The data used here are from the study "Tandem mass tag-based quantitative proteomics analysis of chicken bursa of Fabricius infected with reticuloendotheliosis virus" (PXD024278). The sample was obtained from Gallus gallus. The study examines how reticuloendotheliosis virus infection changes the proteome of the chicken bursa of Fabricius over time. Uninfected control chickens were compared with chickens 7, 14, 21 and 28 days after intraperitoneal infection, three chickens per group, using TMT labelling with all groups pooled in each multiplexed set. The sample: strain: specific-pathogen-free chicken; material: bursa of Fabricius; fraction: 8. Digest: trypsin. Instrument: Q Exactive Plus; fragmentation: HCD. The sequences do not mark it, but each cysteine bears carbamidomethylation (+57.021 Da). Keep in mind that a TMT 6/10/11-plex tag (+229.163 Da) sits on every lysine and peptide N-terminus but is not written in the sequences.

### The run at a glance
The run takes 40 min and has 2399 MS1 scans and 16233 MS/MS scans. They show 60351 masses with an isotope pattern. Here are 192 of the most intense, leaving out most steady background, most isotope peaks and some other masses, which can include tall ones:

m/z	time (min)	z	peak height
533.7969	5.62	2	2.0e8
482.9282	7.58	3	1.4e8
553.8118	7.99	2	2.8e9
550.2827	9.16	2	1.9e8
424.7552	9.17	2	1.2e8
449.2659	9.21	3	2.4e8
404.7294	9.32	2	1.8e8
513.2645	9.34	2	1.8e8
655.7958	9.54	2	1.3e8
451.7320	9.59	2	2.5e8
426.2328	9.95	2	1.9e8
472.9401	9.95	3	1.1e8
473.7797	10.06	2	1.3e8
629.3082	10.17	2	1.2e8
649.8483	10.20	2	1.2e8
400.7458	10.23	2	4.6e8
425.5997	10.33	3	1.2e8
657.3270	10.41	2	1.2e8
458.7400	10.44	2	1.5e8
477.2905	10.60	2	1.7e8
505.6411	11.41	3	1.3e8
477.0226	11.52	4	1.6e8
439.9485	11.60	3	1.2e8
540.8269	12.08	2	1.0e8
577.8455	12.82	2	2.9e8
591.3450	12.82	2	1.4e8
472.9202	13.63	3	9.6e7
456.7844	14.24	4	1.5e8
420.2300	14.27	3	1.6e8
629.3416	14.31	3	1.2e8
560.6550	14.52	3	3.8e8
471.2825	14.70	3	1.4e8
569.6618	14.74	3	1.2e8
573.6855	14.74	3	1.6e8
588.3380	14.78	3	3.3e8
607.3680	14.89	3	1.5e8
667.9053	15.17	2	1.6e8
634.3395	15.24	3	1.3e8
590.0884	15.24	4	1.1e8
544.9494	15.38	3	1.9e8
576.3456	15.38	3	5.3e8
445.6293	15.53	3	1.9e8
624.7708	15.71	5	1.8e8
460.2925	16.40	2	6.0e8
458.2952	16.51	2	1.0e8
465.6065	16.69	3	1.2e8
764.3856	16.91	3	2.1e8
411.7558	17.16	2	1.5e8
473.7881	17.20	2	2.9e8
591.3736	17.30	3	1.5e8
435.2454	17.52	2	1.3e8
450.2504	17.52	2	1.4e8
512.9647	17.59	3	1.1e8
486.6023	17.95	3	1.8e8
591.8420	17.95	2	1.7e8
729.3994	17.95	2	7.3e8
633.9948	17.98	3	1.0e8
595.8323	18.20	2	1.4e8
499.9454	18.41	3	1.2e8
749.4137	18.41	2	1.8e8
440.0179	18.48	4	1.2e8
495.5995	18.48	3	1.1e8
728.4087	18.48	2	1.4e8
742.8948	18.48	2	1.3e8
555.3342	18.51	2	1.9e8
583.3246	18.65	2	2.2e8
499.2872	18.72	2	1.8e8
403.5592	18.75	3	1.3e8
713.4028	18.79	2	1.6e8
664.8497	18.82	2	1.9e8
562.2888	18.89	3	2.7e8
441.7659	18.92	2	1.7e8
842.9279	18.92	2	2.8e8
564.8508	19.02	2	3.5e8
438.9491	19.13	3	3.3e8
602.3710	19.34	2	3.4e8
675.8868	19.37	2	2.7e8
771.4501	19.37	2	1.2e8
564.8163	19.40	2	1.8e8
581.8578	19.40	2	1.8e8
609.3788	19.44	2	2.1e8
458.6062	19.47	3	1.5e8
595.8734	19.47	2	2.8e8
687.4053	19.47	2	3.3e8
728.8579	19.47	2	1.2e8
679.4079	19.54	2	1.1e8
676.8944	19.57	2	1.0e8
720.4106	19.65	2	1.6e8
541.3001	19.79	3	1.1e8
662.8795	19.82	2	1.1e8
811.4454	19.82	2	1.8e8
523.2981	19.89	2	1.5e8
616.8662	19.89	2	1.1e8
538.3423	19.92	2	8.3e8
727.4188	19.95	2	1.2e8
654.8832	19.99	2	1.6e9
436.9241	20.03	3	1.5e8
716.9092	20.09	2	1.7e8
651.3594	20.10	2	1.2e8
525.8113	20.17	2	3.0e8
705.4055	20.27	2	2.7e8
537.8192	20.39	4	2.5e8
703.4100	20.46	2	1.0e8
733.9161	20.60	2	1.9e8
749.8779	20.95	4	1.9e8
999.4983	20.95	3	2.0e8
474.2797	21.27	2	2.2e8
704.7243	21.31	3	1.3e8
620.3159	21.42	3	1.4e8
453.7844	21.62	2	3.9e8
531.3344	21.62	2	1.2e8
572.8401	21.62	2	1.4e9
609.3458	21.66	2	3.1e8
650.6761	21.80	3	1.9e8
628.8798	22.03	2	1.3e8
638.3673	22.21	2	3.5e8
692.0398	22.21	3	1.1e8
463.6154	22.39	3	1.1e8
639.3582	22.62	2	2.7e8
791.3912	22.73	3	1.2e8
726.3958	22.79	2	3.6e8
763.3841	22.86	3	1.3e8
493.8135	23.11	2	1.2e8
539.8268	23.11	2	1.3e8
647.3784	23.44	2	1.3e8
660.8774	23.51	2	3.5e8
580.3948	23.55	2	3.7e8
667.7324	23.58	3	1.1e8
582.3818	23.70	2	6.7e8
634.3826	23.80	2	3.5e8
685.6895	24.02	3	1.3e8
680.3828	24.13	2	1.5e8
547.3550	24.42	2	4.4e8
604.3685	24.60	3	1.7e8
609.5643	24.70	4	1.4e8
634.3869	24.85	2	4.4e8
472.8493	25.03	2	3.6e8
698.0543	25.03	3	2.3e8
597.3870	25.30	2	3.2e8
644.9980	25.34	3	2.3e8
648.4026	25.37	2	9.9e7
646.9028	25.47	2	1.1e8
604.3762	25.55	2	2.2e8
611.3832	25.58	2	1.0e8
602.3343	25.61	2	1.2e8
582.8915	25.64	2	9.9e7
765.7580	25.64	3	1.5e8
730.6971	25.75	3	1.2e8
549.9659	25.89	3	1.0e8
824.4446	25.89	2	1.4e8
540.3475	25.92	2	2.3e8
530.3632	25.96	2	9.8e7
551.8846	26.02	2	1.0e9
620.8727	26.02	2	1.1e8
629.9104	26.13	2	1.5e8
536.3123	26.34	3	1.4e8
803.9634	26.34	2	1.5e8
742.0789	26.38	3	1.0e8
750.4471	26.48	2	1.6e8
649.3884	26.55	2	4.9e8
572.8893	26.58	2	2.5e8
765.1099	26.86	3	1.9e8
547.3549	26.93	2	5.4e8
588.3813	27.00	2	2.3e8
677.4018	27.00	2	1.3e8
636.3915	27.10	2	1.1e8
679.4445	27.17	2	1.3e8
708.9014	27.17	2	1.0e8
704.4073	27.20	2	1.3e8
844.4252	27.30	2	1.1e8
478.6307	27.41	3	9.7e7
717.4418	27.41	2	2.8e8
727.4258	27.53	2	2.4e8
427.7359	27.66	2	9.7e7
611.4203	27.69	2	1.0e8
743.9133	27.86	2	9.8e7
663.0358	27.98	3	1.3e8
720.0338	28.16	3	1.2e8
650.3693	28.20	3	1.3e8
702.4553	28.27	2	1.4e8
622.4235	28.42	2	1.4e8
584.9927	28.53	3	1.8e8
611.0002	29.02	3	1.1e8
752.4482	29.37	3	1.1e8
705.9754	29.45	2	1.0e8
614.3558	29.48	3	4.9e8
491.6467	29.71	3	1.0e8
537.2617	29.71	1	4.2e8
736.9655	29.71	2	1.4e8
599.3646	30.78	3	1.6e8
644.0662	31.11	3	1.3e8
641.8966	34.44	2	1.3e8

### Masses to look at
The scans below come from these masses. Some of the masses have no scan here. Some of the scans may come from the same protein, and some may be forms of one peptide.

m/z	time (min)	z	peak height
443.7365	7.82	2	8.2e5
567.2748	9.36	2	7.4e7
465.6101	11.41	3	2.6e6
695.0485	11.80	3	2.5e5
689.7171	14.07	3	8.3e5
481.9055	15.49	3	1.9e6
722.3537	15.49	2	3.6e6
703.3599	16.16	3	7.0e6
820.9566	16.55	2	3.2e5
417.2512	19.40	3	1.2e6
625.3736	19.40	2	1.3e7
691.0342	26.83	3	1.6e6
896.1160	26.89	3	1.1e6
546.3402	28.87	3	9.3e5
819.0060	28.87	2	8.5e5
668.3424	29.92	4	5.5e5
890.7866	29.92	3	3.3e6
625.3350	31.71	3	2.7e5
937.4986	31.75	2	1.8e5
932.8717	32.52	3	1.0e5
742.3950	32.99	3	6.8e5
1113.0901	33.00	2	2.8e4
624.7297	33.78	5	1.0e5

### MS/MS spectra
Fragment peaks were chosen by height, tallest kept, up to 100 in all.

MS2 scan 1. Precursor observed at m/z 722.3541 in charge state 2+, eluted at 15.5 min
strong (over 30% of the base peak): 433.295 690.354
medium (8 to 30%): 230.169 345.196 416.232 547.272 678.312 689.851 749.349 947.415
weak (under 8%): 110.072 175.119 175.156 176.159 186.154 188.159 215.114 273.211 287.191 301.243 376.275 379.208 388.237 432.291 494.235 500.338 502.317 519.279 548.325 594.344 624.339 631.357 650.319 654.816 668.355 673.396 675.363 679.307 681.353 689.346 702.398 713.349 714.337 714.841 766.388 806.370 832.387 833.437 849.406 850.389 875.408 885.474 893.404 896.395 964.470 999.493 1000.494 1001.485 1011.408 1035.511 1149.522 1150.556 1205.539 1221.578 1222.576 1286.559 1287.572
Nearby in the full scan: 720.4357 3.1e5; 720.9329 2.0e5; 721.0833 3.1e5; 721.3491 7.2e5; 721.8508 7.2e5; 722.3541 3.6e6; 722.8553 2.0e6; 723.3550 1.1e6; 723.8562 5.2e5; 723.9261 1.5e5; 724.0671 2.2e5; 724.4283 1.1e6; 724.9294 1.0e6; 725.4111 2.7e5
Top candidate: DAMMAM[+15.9949]N[+0.9840]GK
Reliability: secure, 99%
Source protein: RNA binding motif (RNP1, RRM) protein 3 (RBM3, A0A8V1AH21)
Annotation:
m/z 230.17: whole tag
m/z 345.20: b1
m/z 376.28: y1
m/z 388.24: a2
m/z 416.23: b2
m/z 433.30: y2
m/z 519.28: a3
m/z 547.27: b3
m/z 548.33: y3
m/z 631.36: y4-CH4SO
m/z 650.32: a4
m/z 678.31: b4
m/z 690.35: p-CH4SO++
m/z 702.40: y5-CH4SO
m/z 713.35: p-H2O++
m/z 749.35: b5
m/z 766.39: y5
m/z 832.39: b6-CH4SO
m/z 833.44: y6-CH4SO
m/z 947.42: b7-CH4SO
m/z 964.47: y7-CH4SO
m/z 1011.41: b7
m/z 1035.51: y8-CH4SO

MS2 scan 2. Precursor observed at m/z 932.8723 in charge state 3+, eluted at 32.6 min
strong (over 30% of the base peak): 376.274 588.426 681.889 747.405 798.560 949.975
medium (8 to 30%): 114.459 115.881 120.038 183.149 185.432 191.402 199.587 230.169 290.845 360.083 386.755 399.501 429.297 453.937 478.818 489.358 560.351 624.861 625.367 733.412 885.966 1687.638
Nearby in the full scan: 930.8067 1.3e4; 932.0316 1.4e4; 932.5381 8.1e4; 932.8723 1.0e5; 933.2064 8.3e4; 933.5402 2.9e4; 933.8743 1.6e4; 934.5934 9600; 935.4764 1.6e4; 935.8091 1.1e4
Top candidate: KANIAYENMFEEVPIVIK as its M+1 isotope
Reliability: secure, 99%
Source protein: Eukaryotic translation initiation factor 3 subunit H (EIF3H, Q5ZLE6)
Annotation:
m/z 230.17: whole tag
m/z 376.27: y1
m/z 386.76: b3++
m/z 478.82: b5++
m/z 489.36: y2
m/z 560.35: b6++
m/z 588.43: y3
m/z 624.86: b7++
m/z 625.37: b7++ M+1
m/z 681.89: b8++
m/z 747.41: b9++
m/z 798.56: y5
m/z 949.98: b12++

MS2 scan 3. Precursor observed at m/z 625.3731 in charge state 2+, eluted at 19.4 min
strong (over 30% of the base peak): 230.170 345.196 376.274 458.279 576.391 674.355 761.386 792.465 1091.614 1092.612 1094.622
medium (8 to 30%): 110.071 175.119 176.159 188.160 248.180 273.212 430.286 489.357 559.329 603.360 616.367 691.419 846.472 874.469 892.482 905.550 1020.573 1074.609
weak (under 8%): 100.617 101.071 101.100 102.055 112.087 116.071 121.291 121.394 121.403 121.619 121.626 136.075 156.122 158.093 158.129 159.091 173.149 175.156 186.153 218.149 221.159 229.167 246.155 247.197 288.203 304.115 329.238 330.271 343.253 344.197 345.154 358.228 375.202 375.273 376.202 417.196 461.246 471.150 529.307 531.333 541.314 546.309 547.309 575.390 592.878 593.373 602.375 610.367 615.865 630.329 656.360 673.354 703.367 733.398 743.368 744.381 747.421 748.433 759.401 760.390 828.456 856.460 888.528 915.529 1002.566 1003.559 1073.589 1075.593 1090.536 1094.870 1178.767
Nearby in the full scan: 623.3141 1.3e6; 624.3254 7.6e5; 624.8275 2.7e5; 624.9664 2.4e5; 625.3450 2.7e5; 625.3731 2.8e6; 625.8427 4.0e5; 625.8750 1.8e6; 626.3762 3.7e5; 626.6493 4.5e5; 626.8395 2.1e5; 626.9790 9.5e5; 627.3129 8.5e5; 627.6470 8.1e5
Top candidate: DITDSIK
Reliability: probable, 90%
Close rivals: DITDSLK [outside chance, 10%]
Source protein: Annexin (ANXA4, A0A8V0Z731)
Annotation for the first candidate:
m/z 230.17: whole tag
m/z 304.12: internal TDS
m/z 345.20: b1
m/z 376.27: y1
m/z 417.20: internal ITDS
m/z 430.29: a2
m/z 458.28: b2
m/z 489.36: y2
m/z 531.33: a3
m/z 541.31: b3-H2O
m/z 559.33: b3
m/z 576.39: y3
m/z 616.37: p-H2O++
m/z 674.36: b4
m/z 691.42: y4
m/z 761.39: b5
m/z 792.47: y5
m/z 846.47: a6
m/z 856.46: b6-H2O
m/z 874.47: b6
m/z 888.53: y6-NH3
m/z 905.55: y6

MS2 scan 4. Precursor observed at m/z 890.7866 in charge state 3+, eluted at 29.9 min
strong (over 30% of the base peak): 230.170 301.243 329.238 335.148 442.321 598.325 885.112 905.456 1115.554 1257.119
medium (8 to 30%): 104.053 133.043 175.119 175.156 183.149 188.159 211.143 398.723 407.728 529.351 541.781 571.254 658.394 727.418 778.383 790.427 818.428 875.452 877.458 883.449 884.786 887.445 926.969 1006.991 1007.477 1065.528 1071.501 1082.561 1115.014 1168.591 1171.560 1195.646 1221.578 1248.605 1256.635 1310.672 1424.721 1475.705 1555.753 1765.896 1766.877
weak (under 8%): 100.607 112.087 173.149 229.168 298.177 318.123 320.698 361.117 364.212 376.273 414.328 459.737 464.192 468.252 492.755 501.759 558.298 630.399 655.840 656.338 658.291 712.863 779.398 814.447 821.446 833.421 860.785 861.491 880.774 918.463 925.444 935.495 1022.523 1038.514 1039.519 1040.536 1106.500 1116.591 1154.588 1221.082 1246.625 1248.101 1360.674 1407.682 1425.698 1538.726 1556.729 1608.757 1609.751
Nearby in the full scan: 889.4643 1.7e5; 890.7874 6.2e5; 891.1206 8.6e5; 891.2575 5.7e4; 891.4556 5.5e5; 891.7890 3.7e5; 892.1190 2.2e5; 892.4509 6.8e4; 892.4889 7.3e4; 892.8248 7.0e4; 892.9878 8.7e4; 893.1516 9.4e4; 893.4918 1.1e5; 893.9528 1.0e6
Top candidate: VLSECSPLMNDIFNKECR
Reliability: secure, 99%
Source protein: Coatomer subunit beta (COPB1, Q5ZIA5)
Annotation:
m/z 104.05: imm(M)
m/z 112.09: imm(R-NH3)
m/z 133.04: imm(C(cam))
m/z 175.12: y1
m/z 183.15: internal PL-CO
m/z 211.14: internal PL
m/z 230.17: whole tag
m/z 298.18: internal SPL
m/z 301.24: a1
m/z 318.12: y2-NH3
m/z 329.24: b1
m/z 335.15: y2
m/z 361.12: internal MND
m/z 414.33: a2
m/z 442.32: b2
m/z 459.74: y5-NH3++
m/z 464.19: y3
m/z 468.25: y5++
m/z 529.35: b3
m/z 541.78: y6++
m/z 571.25: internal PLMND
m/z 598.33: y7++
m/z 630.40: a4
m/z 655.84: y8++
m/z 656.34: y8++ M+1
m/z 658.39: b4
m/z 712.86: y9++
m/z 778.38: y10++
m/z 790.43: a5
m/z 818.43: b5
m/z 821.45: y4
m/z 877.46: a6
m/z 883.45: y12++
m/z 884.79: p-H2O+++
m/z 885.11: p-NH3+++
m/z 887.45: b6-H2O
m/z 905.46: b6
m/z 918.46: y5-NH3
m/z 926.97: y13++
m/z 935.50: y5
m/z 1006.99: y14++
m/z 1065.53: y6-NH3
m/z 1071.50: y15++
m/z 1082.56: y6
m/z 1106.50: y16-NH3++
m/z 1115.01: y16++
m/z 1168.59: b16++
m/z 1171.56: y17++
m/z 1195.65: y7
m/z 1246.63: b9
m/z 1248.61: b17++
m/z 1310.67: y8
m/z 1360.67: b10
m/z 1407.68: y9-NH3
m/z 1424.72: y9
m/z 1475.71: b11
m/z 1538.73: y10-NH3
m/z 1555.75: y10
m/z 1765.90: y12

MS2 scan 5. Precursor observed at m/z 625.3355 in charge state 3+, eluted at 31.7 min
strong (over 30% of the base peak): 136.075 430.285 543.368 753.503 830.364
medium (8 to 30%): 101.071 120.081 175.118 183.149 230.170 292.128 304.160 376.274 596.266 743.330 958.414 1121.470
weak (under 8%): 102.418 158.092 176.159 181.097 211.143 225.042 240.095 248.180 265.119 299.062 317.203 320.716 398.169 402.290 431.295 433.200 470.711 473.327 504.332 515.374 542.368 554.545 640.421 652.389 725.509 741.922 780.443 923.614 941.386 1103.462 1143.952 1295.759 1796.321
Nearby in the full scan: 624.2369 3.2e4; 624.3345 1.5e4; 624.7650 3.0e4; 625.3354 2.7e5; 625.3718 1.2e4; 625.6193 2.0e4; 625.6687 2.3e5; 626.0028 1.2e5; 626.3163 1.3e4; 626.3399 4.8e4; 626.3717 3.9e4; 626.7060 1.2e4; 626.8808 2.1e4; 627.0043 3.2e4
Top candidate: SLIPLYQSFYEER
Reliability: secure, 99%
Source protein: Ral GTPase activating protein catalytic subunit alpha 2 (RALGAPA2, A0A8V0YYS5)
Annotation:
m/z 101.07: imm(Q)
m/z 120.08: imm(F)
m/z 136.08: imm(Y)
m/z 158.09: y1-NH3
m/z 175.12: y1
m/z 183.15: internal IP-CO
m/z 211.14: internal IP
m/z 230.17: whole tag
m/z 292.13: internal YQ
m/z 304.16: y2
m/z 317.20: b1
m/z 398.17: internal SFY
m/z 402.29: a2
m/z 430.29: b2
m/z 433.20: y3
m/z 470.71: y7-H2O++
m/z 515.37: a3
m/z 543.37: b3
m/z 596.27: y4
m/z 640.42: b4
m/z 725.51: a5
m/z 743.33: y5
m/z 753.50: b5
m/z 830.36: y6
m/z 958.41: y7

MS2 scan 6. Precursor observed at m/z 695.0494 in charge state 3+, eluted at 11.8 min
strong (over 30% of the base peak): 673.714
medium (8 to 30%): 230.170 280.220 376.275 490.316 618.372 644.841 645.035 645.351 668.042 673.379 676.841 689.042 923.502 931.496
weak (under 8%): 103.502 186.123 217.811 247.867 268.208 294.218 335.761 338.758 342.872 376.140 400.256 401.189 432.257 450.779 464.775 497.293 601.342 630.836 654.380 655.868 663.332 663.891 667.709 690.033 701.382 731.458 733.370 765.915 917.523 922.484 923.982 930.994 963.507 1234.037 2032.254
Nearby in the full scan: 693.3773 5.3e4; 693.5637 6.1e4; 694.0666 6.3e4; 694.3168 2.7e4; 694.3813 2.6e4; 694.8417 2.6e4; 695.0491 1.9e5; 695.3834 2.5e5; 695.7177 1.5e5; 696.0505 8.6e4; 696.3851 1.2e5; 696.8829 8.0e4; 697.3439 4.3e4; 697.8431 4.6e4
Top candidate: KM[+15.9949]EESSGELQNK
Reliability: secure, 99%
Source protein: Protein phosphatase 4 regulatory subunit 1 like (pseudo (PPP4R1L, E1BTJ9)
Annotation:
m/z 230.17: whole tag
m/z 294.22: b1++
m/z 376.28: y1
m/z 432.26: b3++
m/z 490.32: y2
m/z 601.34: y3-NH3
m/z 618.37: y3
m/z 673.71: p-CH4SO+++
m/z 676.84: b8++
m/z 689.04: p-H2O+++
m/z 731.46: y4
m/z 733.37: b9++
m/z 917.52: y6

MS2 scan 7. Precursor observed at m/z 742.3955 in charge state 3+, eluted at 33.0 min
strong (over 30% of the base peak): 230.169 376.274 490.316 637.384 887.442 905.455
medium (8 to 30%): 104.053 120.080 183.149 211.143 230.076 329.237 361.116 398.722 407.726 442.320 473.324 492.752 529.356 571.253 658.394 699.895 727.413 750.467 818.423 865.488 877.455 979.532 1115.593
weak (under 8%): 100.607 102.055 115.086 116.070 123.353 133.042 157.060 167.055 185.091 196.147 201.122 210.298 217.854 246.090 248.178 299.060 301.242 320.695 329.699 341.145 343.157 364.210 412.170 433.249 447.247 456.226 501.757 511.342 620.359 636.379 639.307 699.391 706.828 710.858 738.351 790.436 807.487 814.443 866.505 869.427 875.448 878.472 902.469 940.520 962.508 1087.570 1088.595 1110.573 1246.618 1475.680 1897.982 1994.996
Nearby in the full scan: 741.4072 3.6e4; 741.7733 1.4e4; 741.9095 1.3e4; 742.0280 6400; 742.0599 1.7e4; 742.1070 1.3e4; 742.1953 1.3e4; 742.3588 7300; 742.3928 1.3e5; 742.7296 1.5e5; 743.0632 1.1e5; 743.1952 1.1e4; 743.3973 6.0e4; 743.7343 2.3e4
Relative to scan 4, the neutral mass is about 445.17 Da lighter. Recurring here: that scan's b1, b2, b3, b4, b5 and b6. Shifted by that mass: that scan's y4 to 376.27 (y1 here), y5 to 490.32 (y2 here), y6 to 637.38 (y3 here), y7 to 750.47 (y4 here), y8 to 865.49 (y5 here).
Top candidate: VLSECSPLMNDIFNK
Reliability: secure, 99%
Source protein: Coatomer subunit beta (COPB1, Q5ZIA5)
Annotation:
m/z 102.06: imm(E)
m/z 104.05: imm(M)
m/z 120.08: imm(F)
m/z 133.04: imm(C(cam))
m/z 183.15: internal PL-CO
m/z 185.09: internal SP
m/z 201.12: internal LS
m/z 211.14: internal PL
m/z 230.08: internal ND
m/z 230.17: whole tag
m/z 246.09: internal MN
m/z 301.24: a1
m/z 329.24: b1
m/z 343.16: internal NDI
m/z 361.12: internal MND
m/z 376.27: y1
m/z 433.25: y5++
m/z 442.32: b2
m/z 456.23: internal PLMN
m/z 490.32: y2
m/z 511.34: b3-H2O
m/z 529.36: b3
m/z 571.25: internal PLMND
m/z 620.36: y3-NH3
m/z 637.38: y3
m/z 658.39: b4
m/z 750.47: y4
m/z 818.42: b5
m/z 865.49: y5
m/z 877.46: a6
m/z 887.44: b6-H2O
m/z 905.46: b6
m/z 962.51: y6-NH3
m/z 979.53: y6
m/z 1110.57: y7
m/z 1115.59: b8

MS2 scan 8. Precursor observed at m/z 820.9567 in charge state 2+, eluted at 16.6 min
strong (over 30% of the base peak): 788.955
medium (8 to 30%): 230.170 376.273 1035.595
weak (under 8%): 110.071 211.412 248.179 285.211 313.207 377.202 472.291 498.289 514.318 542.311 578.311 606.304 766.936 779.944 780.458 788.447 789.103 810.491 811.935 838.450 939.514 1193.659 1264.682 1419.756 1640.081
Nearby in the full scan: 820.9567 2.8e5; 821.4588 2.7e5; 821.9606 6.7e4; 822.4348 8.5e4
Top candidate: M[+15.9949]AGTPGAATYVK
Reliability: favoured, 80%
Source protein: Protein EMSY (A0A8V0XET2), if the peptide is right
Annotation:
m/z 230.17: whole tag
m/z 376.27: y1
m/z 377.20: b1
m/z 542.31: b4-CH4SO
m/z 578.31: a4
m/z 606.30: b4
m/z 788.96: p-CH4SO++
m/z 810.49: y5
m/z 811.94: p-H2O++
m/z 838.45: b8-CH4SO
m/z 1035.60: y8
m/z 1193.66: y10
m/z 1264.68: y11

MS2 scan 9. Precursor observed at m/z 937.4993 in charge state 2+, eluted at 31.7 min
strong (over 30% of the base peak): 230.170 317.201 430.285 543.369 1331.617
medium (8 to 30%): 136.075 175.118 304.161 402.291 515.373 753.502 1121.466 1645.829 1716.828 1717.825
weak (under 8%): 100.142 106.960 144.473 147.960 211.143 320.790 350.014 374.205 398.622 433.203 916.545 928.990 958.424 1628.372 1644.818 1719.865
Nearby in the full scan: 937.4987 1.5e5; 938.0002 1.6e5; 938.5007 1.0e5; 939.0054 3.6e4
The same neutral mass as scan 5, in a different charge state and at about the same time. Shared peaks include scan 5's b1, b2, b3, b5, y1, y2, y3 and y7.
Top candidate: SLIPLYQSFYEER
Reliability: secure, 99%
Source protein: Ral GTPase activating protein catalytic subunit alpha 2 (RALGAPA2, A0A8V0YYS5)
Annotation:
m/z 136.08: imm(Y)
m/z 175.12: y1
m/z 211.14: internal IP
m/z 230.17: whole tag
m/z 304.16: y2
m/z 317.20: b1
m/z 374.21: internal PLY
m/z 402.29: a2
m/z 430.29: b2
m/z 433.20: y3
m/z 515.37: a3
m/z 543.37: b3
m/z 753.50: b5
m/z 928.99: p-NH3++
m/z 958.42: y7
m/z 1331.62: y10

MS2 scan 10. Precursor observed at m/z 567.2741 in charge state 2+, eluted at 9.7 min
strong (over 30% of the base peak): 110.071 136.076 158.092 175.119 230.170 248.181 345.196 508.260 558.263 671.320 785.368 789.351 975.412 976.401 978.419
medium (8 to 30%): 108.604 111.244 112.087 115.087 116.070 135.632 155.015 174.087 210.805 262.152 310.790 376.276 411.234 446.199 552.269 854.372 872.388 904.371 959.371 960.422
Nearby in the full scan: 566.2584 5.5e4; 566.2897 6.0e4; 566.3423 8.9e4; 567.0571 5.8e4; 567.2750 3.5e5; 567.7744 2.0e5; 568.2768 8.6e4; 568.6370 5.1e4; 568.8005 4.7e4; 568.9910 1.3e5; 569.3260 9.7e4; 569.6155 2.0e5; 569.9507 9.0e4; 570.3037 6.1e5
Top candidate: DYYNSSR
Reliability: probable, 90%
Source protein: RNA binding motif (RNP1, RRM) protein 3 (RBM3, A0A8V1AH21)
Annotation:
m/z 112.09: imm(R-NH3)
m/z 136.08: imm(Y)
m/z 158.09: y1-NH3
m/z 175.12: y1
m/z 230.17: whole tag
m/z 262.15: y2
m/z 345.20: b1
m/z 446.20: y4-NH3
m/z 508.26: b2
m/z 558.26: p-H2O++
m/z 671.32: b3
m/z 785.37: b4
m/z 789.35: y6
m/z 854.37: b5-H2O
m/z 872.39: b5

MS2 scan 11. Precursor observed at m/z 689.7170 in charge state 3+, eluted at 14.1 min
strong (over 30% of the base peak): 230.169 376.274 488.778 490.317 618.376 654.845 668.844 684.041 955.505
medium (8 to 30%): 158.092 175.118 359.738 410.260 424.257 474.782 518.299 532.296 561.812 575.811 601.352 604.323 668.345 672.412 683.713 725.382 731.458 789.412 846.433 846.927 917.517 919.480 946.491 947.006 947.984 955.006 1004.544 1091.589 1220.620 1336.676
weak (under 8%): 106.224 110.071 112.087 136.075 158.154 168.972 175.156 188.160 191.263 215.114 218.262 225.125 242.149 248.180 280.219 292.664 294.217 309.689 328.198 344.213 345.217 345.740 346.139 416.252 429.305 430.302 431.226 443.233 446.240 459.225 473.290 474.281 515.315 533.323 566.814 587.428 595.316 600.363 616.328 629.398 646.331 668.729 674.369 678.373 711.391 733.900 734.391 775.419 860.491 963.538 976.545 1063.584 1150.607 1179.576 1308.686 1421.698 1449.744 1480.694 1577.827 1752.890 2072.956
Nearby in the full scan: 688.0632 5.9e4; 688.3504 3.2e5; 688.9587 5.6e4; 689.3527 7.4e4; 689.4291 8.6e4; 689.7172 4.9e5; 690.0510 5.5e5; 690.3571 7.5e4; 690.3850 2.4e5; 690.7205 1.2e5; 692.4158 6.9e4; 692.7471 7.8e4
Against scan 6, the neutral mass is about 16.00 Da lighter. The peaks in common include that scan's b1++, y1, y2, y3, y4 and y6. Shifted by that mass, divided by the ion's charge: scan 6's b3++ to 424.26, b8++ to 668.84, b9++ to 725.38.
Top candidate: KMEESSGELQNK
Reliability: secure, 99%
Source protein: Protein phosphatase 4 regulatory subunit 1 like (pseudo (PPP4R1L, E1BTJ9)
Annotation:
m/z 230.17: whole tag
m/z 242.15: internal LQ
m/z 294.22: b1++
m/z 309.69: y3++
m/z 359.74: b2++
m/z 376.27: y1
m/z 424.26: b3++
m/z 473.29: y2-NH3
m/z 488.78: b4++
m/z 490.32: y2
m/z 532.30: b5++
m/z 566.81: b6-H2O++
m/z 575.81: b6++
m/z 587.43: b1
m/z 595.32: b7-H2O++
m/z 600.36: y3-H2O
m/z 601.35: y3-NH3
m/z 604.32: b7++
m/z 618.38: y3
m/z 668.84: b8++
m/z 683.71: p-H2O+++
m/z 684.04: p-NH3+++
m/z 725.38: b9++
m/z 731.46: y4
m/z 789.41: b10++
m/z 846.43: b11++
m/z 846.93: b11++ M+1
m/z 860.49: y5
m/z 917.52: y6
m/z 976.55: b4
m/z 1004.54: y7
m/z 1063.58: b5
m/z 1091.59: y8
m/z 1150.61: b6
m/z 1220.62: y9
m/z 1308.69: a8
m/z 1336.68: b8
m/z 1449.74: b9
m/z 1480.69: y11
m/z 1577.83: b10

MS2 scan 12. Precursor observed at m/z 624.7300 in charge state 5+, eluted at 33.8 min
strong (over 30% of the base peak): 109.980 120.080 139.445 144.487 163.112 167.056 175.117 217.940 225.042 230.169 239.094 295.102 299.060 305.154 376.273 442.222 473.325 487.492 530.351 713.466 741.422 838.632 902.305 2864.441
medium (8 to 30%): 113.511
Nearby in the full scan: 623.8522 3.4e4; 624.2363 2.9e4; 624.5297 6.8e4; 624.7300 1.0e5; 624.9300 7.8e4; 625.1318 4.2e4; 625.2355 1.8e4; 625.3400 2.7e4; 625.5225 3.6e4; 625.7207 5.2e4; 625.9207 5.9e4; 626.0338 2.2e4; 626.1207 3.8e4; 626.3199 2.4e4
Top candidate: none found

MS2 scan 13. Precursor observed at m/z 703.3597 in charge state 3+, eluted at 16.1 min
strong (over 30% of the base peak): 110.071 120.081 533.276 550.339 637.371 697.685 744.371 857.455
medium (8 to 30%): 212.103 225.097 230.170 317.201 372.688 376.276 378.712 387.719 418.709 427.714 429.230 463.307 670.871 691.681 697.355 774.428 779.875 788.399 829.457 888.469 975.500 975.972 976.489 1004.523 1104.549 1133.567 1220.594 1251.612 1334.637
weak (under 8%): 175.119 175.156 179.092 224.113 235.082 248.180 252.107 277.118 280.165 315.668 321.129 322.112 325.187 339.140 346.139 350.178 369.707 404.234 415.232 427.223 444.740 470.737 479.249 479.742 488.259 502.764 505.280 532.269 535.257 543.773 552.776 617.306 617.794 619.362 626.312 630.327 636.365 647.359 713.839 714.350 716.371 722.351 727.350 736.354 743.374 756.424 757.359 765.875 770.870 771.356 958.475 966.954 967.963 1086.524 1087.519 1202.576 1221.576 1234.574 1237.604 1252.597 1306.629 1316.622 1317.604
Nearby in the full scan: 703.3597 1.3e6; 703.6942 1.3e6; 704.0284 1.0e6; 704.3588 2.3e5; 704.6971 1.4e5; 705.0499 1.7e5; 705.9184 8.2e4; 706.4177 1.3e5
Top candidate: SSEPNIFESNHSSSK
Reliability: secure, 99%
Source protein: Zinc finger CCCH domain-containing protein 14 (ZC3H14, Q5F3Z9)
Annotation:
m/z 110.07: imm(H)
m/z 120.08: imm(F)
m/z 212.10: internal PN
m/z 224.11: internal NH-CO
m/z 225.10: internal HS
m/z 230.17: whole tag
m/z 252.11: internal NH
m/z 277.12: internal FE
m/z 317.20: b1
m/z 321.13: internal SNH-H2O
m/z 325.19: internal PNI
m/z 339.14: internal SNH
m/z 376.28: y1
m/z 378.71: y5-H2O++
m/z 387.72: y5++
m/z 404.23: b2
m/z 444.74: y6++
m/z 463.31: y2
m/z 479.25: y7-H2O++
m/z 479.74: y7-NH3++
m/z 488.26: y7++
m/z 505.28: a3
m/z 533.28: b3
m/z 543.77: y8-H2O++
m/z 550.34: y3
m/z 552.78: y8++
m/z 617.31: y9-H2O++
m/z 617.79: y9-NH3++
m/z 619.36: y4-H2O
m/z 626.31: y9++
m/z 630.33: b4
m/z 637.37: y4
m/z 697.36: p-H2O+++
m/z 697.69: p-NH3+++
m/z 716.37: a5
m/z 727.35: b5-NH3
m/z 736.35: b11++
m/z 744.37: b5
m/z 756.42: y5-H2O
m/z 770.87: b12-H2O++
m/z 771.36: b12-NH3++
m/z 774.43: y5
m/z 779.88: b12++
m/z 788.40: y12++
m/z 829.46: a6
m/z 857.46: b6
m/z 888.47: y6
m/z 958.48: y7-NH3
m/z 975.50: y7
m/z 1004.52: b7
m/z 1086.52: y8-H2O
m/z 1087.52: y8-NH3
m/z 1104.55: y8
m/z 1133.57: b8
m/z 1202.58: b9-H2O
m/z 1220.59: b9
m/z 1251.61: y9
m/z 1316.62: b10-H2O
m/z 1317.60: b10-NH3
m/z 1334.64: b10

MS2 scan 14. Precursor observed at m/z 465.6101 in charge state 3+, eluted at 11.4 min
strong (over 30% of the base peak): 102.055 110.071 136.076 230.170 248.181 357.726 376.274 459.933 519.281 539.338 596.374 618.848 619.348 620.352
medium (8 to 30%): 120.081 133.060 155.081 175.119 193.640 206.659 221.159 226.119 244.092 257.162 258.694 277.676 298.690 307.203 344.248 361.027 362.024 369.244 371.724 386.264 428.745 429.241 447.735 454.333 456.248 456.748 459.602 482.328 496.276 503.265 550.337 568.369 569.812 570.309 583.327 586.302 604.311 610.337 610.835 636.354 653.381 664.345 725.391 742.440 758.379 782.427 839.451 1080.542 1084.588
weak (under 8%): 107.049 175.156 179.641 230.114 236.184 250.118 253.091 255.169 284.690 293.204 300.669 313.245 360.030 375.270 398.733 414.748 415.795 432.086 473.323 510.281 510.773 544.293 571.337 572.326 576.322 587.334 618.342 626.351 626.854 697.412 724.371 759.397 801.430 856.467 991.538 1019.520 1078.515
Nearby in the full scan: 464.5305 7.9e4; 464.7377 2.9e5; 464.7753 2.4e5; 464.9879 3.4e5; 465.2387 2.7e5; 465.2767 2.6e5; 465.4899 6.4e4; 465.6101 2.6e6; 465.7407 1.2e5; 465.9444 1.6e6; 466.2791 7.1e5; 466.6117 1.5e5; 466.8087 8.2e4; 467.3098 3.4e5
Top candidate: RINENYK
Reliability: probable, 95%
Source protein: Annexin (ANXA4, A0A8V0Z731)
Annotation:
m/z 102.06: imm(E)
m/z 136.08: imm(Y)
m/z 193.64: b1++
m/z 230.17: whole tag
m/z 298.69: b3-NH3++
m/z 307.20: b3++
m/z 371.72: b4++
m/z 376.27: y1
m/z 428.75: b5++
m/z 459.60: p-H2O+++
m/z 459.93: p-NH3+++
m/z 482.33: b2-NH3
m/z 496.28: y6-H2O++
m/z 510.28: b6++
m/z 539.34: y2
m/z 596.37: b3-NH3
m/z 636.35: y3-NH3
m/z 653.38: y3
m/z 742.44: b4
m/z 782.43: y4
m/z 839.45: b5-NH3
m/z 991.54: y6-H2O

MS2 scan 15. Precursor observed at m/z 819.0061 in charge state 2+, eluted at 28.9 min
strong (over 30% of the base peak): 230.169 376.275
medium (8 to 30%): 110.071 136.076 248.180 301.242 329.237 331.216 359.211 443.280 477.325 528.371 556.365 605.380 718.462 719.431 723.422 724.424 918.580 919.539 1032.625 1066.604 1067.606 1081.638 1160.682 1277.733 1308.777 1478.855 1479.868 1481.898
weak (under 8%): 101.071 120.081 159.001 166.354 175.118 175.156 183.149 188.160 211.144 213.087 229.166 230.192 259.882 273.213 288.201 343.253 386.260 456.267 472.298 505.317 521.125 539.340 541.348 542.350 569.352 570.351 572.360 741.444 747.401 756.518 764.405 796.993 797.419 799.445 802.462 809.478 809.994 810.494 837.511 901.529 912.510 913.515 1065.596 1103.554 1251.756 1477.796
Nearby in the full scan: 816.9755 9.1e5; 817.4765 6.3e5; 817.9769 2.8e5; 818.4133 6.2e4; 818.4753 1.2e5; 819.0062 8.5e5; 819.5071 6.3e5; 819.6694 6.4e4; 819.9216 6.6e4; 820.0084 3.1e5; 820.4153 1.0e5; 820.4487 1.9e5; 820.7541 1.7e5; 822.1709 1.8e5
Top candidate: VGGIYTVIQTK
Reliability: secure, 99%
Source protein: Glycogen [starch] synthase (GYS2, E1BXK3)
Annotation:
m/z 101.07: imm(Q)
m/z 136.08: imm(Y)
m/z 230.17: whole tag
m/z 301.24: a1
m/z 329.24: b1
m/z 376.28: y1
m/z 386.26: b2
m/z 443.28: b3
m/z 477.33: y2
m/z 528.37: a4
m/z 556.37: b4
m/z 605.38: y3
m/z 718.46: y4
m/z 719.43: b5
m/z 802.46: b6-H2O
m/z 809.99: p-H2O++
m/z 810.49: p-NH3++
m/z 901.53: b7-H2O
m/z 918.58: y6
m/z 919.54: b7
m/z 1032.63: b8
m/z 1081.64: y7
m/z 1160.68: b9
m/z 1251.76: y9
m/z 1308.78: y10

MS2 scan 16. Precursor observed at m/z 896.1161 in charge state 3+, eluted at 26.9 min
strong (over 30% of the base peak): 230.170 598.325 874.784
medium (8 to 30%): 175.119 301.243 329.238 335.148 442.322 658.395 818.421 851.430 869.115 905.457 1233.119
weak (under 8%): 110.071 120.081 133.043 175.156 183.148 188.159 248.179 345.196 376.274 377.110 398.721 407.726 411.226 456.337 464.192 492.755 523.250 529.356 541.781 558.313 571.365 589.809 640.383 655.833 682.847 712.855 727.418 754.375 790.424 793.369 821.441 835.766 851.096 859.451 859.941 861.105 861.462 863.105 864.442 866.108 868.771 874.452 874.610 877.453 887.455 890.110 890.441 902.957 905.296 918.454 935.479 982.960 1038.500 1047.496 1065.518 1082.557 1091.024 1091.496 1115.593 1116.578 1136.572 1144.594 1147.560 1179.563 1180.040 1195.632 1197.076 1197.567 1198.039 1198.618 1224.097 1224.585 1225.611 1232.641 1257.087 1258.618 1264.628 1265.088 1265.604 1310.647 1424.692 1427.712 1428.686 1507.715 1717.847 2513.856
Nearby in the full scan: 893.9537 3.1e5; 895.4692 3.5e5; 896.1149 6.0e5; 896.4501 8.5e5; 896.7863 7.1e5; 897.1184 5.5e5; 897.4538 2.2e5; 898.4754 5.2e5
Against scan 4, this peptide measures about 15.99 Da heavier. Recurring here: scan 4's y6, y6++, y7, y7++, y8, y8++, y9 and y9++. Moved by the same mass, divided by the ion's charge: scan 4's y17++ to 1179.56.
Top candidate: VLSECSPLM[+15.9949]NDIFNKECR
Reliability: secure, 99%
Source protein: Coatomer subunit beta (COPB1, Q5ZIA5)
Annotation:
m/z 120.08: imm(F)
m/z 133.04: imm(C(cam))
m/z 175.12: y1
m/z 230.17: whole tag
m/z 301.24: a1
m/z 329.24: b1
m/z 335.15: y2
m/z 377.11: internal SEC
m/z 411.23: y4++
m/z 442.32: b2
m/z 464.19: y3
m/z 529.36: b3
m/z 541.78: y6++
m/z 589.81: y7-NH3++
m/z 598.33: y7++
m/z 640.38: b4-H2O
m/z 655.83: y8++
m/z 658.40: b4
m/z 712.86: y9++
m/z 790.42: a5
m/z 818.42: b5
m/z 821.44: y4
m/z 874.78: p-CH4SO+++
m/z 887.46: b6-H2O
m/z 890.11: p-H2O+++
m/z 890.44: p-NH3+++
m/z 905.46: b6
m/z 918.45: y5-NH3
m/z 935.48: y5
m/z 1065.52: y6-NH3
m/z 1082.56: y6
m/z 1115.59: b8
m/z 1147.56: y17-CH4SO++
m/z 1179.56: y17++
m/z 1195.63: y7
m/z 1310.65: y8
m/z 1424.69: y9

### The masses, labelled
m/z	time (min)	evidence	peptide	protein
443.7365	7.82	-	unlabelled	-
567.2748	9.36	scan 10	DYYNSSR	RBM3
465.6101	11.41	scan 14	RINENYK	ANXA4
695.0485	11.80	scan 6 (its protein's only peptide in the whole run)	KM[+15.9949]EESSGELQNK	PPP4R1L (rests on one peptide)
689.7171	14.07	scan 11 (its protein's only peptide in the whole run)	KMEESSGELQNK	PPP4R1L (rests on one peptide)
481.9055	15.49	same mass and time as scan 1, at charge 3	DAMMAM[+15.9949]N[+0.9840]GK	RBM3
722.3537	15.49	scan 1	DAMMAM[+15.9949]N[+0.9840]GK	RBM3
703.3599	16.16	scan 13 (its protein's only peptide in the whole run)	SSEPNIFESNHSSSK	ZC3H14 (rests on one peptide)
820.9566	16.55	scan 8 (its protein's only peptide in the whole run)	M[+15.9949]AGTPGAATYVK (uncertain)	Protein EMSY (A0A8V0XET2), if the peptide is right (rests on one peptide)
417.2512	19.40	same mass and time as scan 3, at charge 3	DITDSIK	ANXA4
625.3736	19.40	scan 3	DITDSIK	ANXA4
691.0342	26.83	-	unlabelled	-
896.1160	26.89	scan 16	VLSECSPLM[+15.9949]NDIFNKECR	COPB1
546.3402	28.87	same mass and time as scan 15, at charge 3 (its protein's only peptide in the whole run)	VGGIYTVIQTK	GYS2 (rests on one peptide)
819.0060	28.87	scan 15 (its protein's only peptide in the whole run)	VGGIYTVIQTK	GYS2 (rests on one peptide)
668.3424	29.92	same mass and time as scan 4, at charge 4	VLSECSPLMNDIFNKECR	COPB1
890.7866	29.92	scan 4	VLSECSPLMNDIFNKECR	COPB1
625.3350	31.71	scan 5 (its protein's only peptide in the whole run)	SLIPLYQSFYEER	RALGAPA2 (rests on one peptide)
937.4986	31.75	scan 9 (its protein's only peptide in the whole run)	SLIPLYQSFYEER	RALGAPA2 (rests on one peptide)
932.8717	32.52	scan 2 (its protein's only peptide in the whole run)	KANIAYENMFEEVPIVIK as its M+1 isotope	EIF3H (rests on one peptide)
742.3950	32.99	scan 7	VLSECSPLMNDIFNK	COPB1
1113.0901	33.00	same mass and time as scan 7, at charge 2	VLSECSPLMNDIFNK	COPB1
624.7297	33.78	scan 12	unlabelled	-

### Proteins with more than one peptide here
- Scans 1 and 10: 2 peptides of RNA binding motif (RNP1, RRM) protein 3 (RBM3, A0A8V1AH21). These scans cover residues 62-70 and 140-146 of its 191 residues.
- Scans 3 and 14: 2 peptides of Annexin (ANXA4, A0A8V0Z731). These scans cover residues 137-143 and 233-239 of its 333 residues.
- Scans 4, 7 and 16: 2 peptides of Coatomer subunit beta (COPB1, Q5ZIA5). These scans cover residues 619-636 of its 953 residues.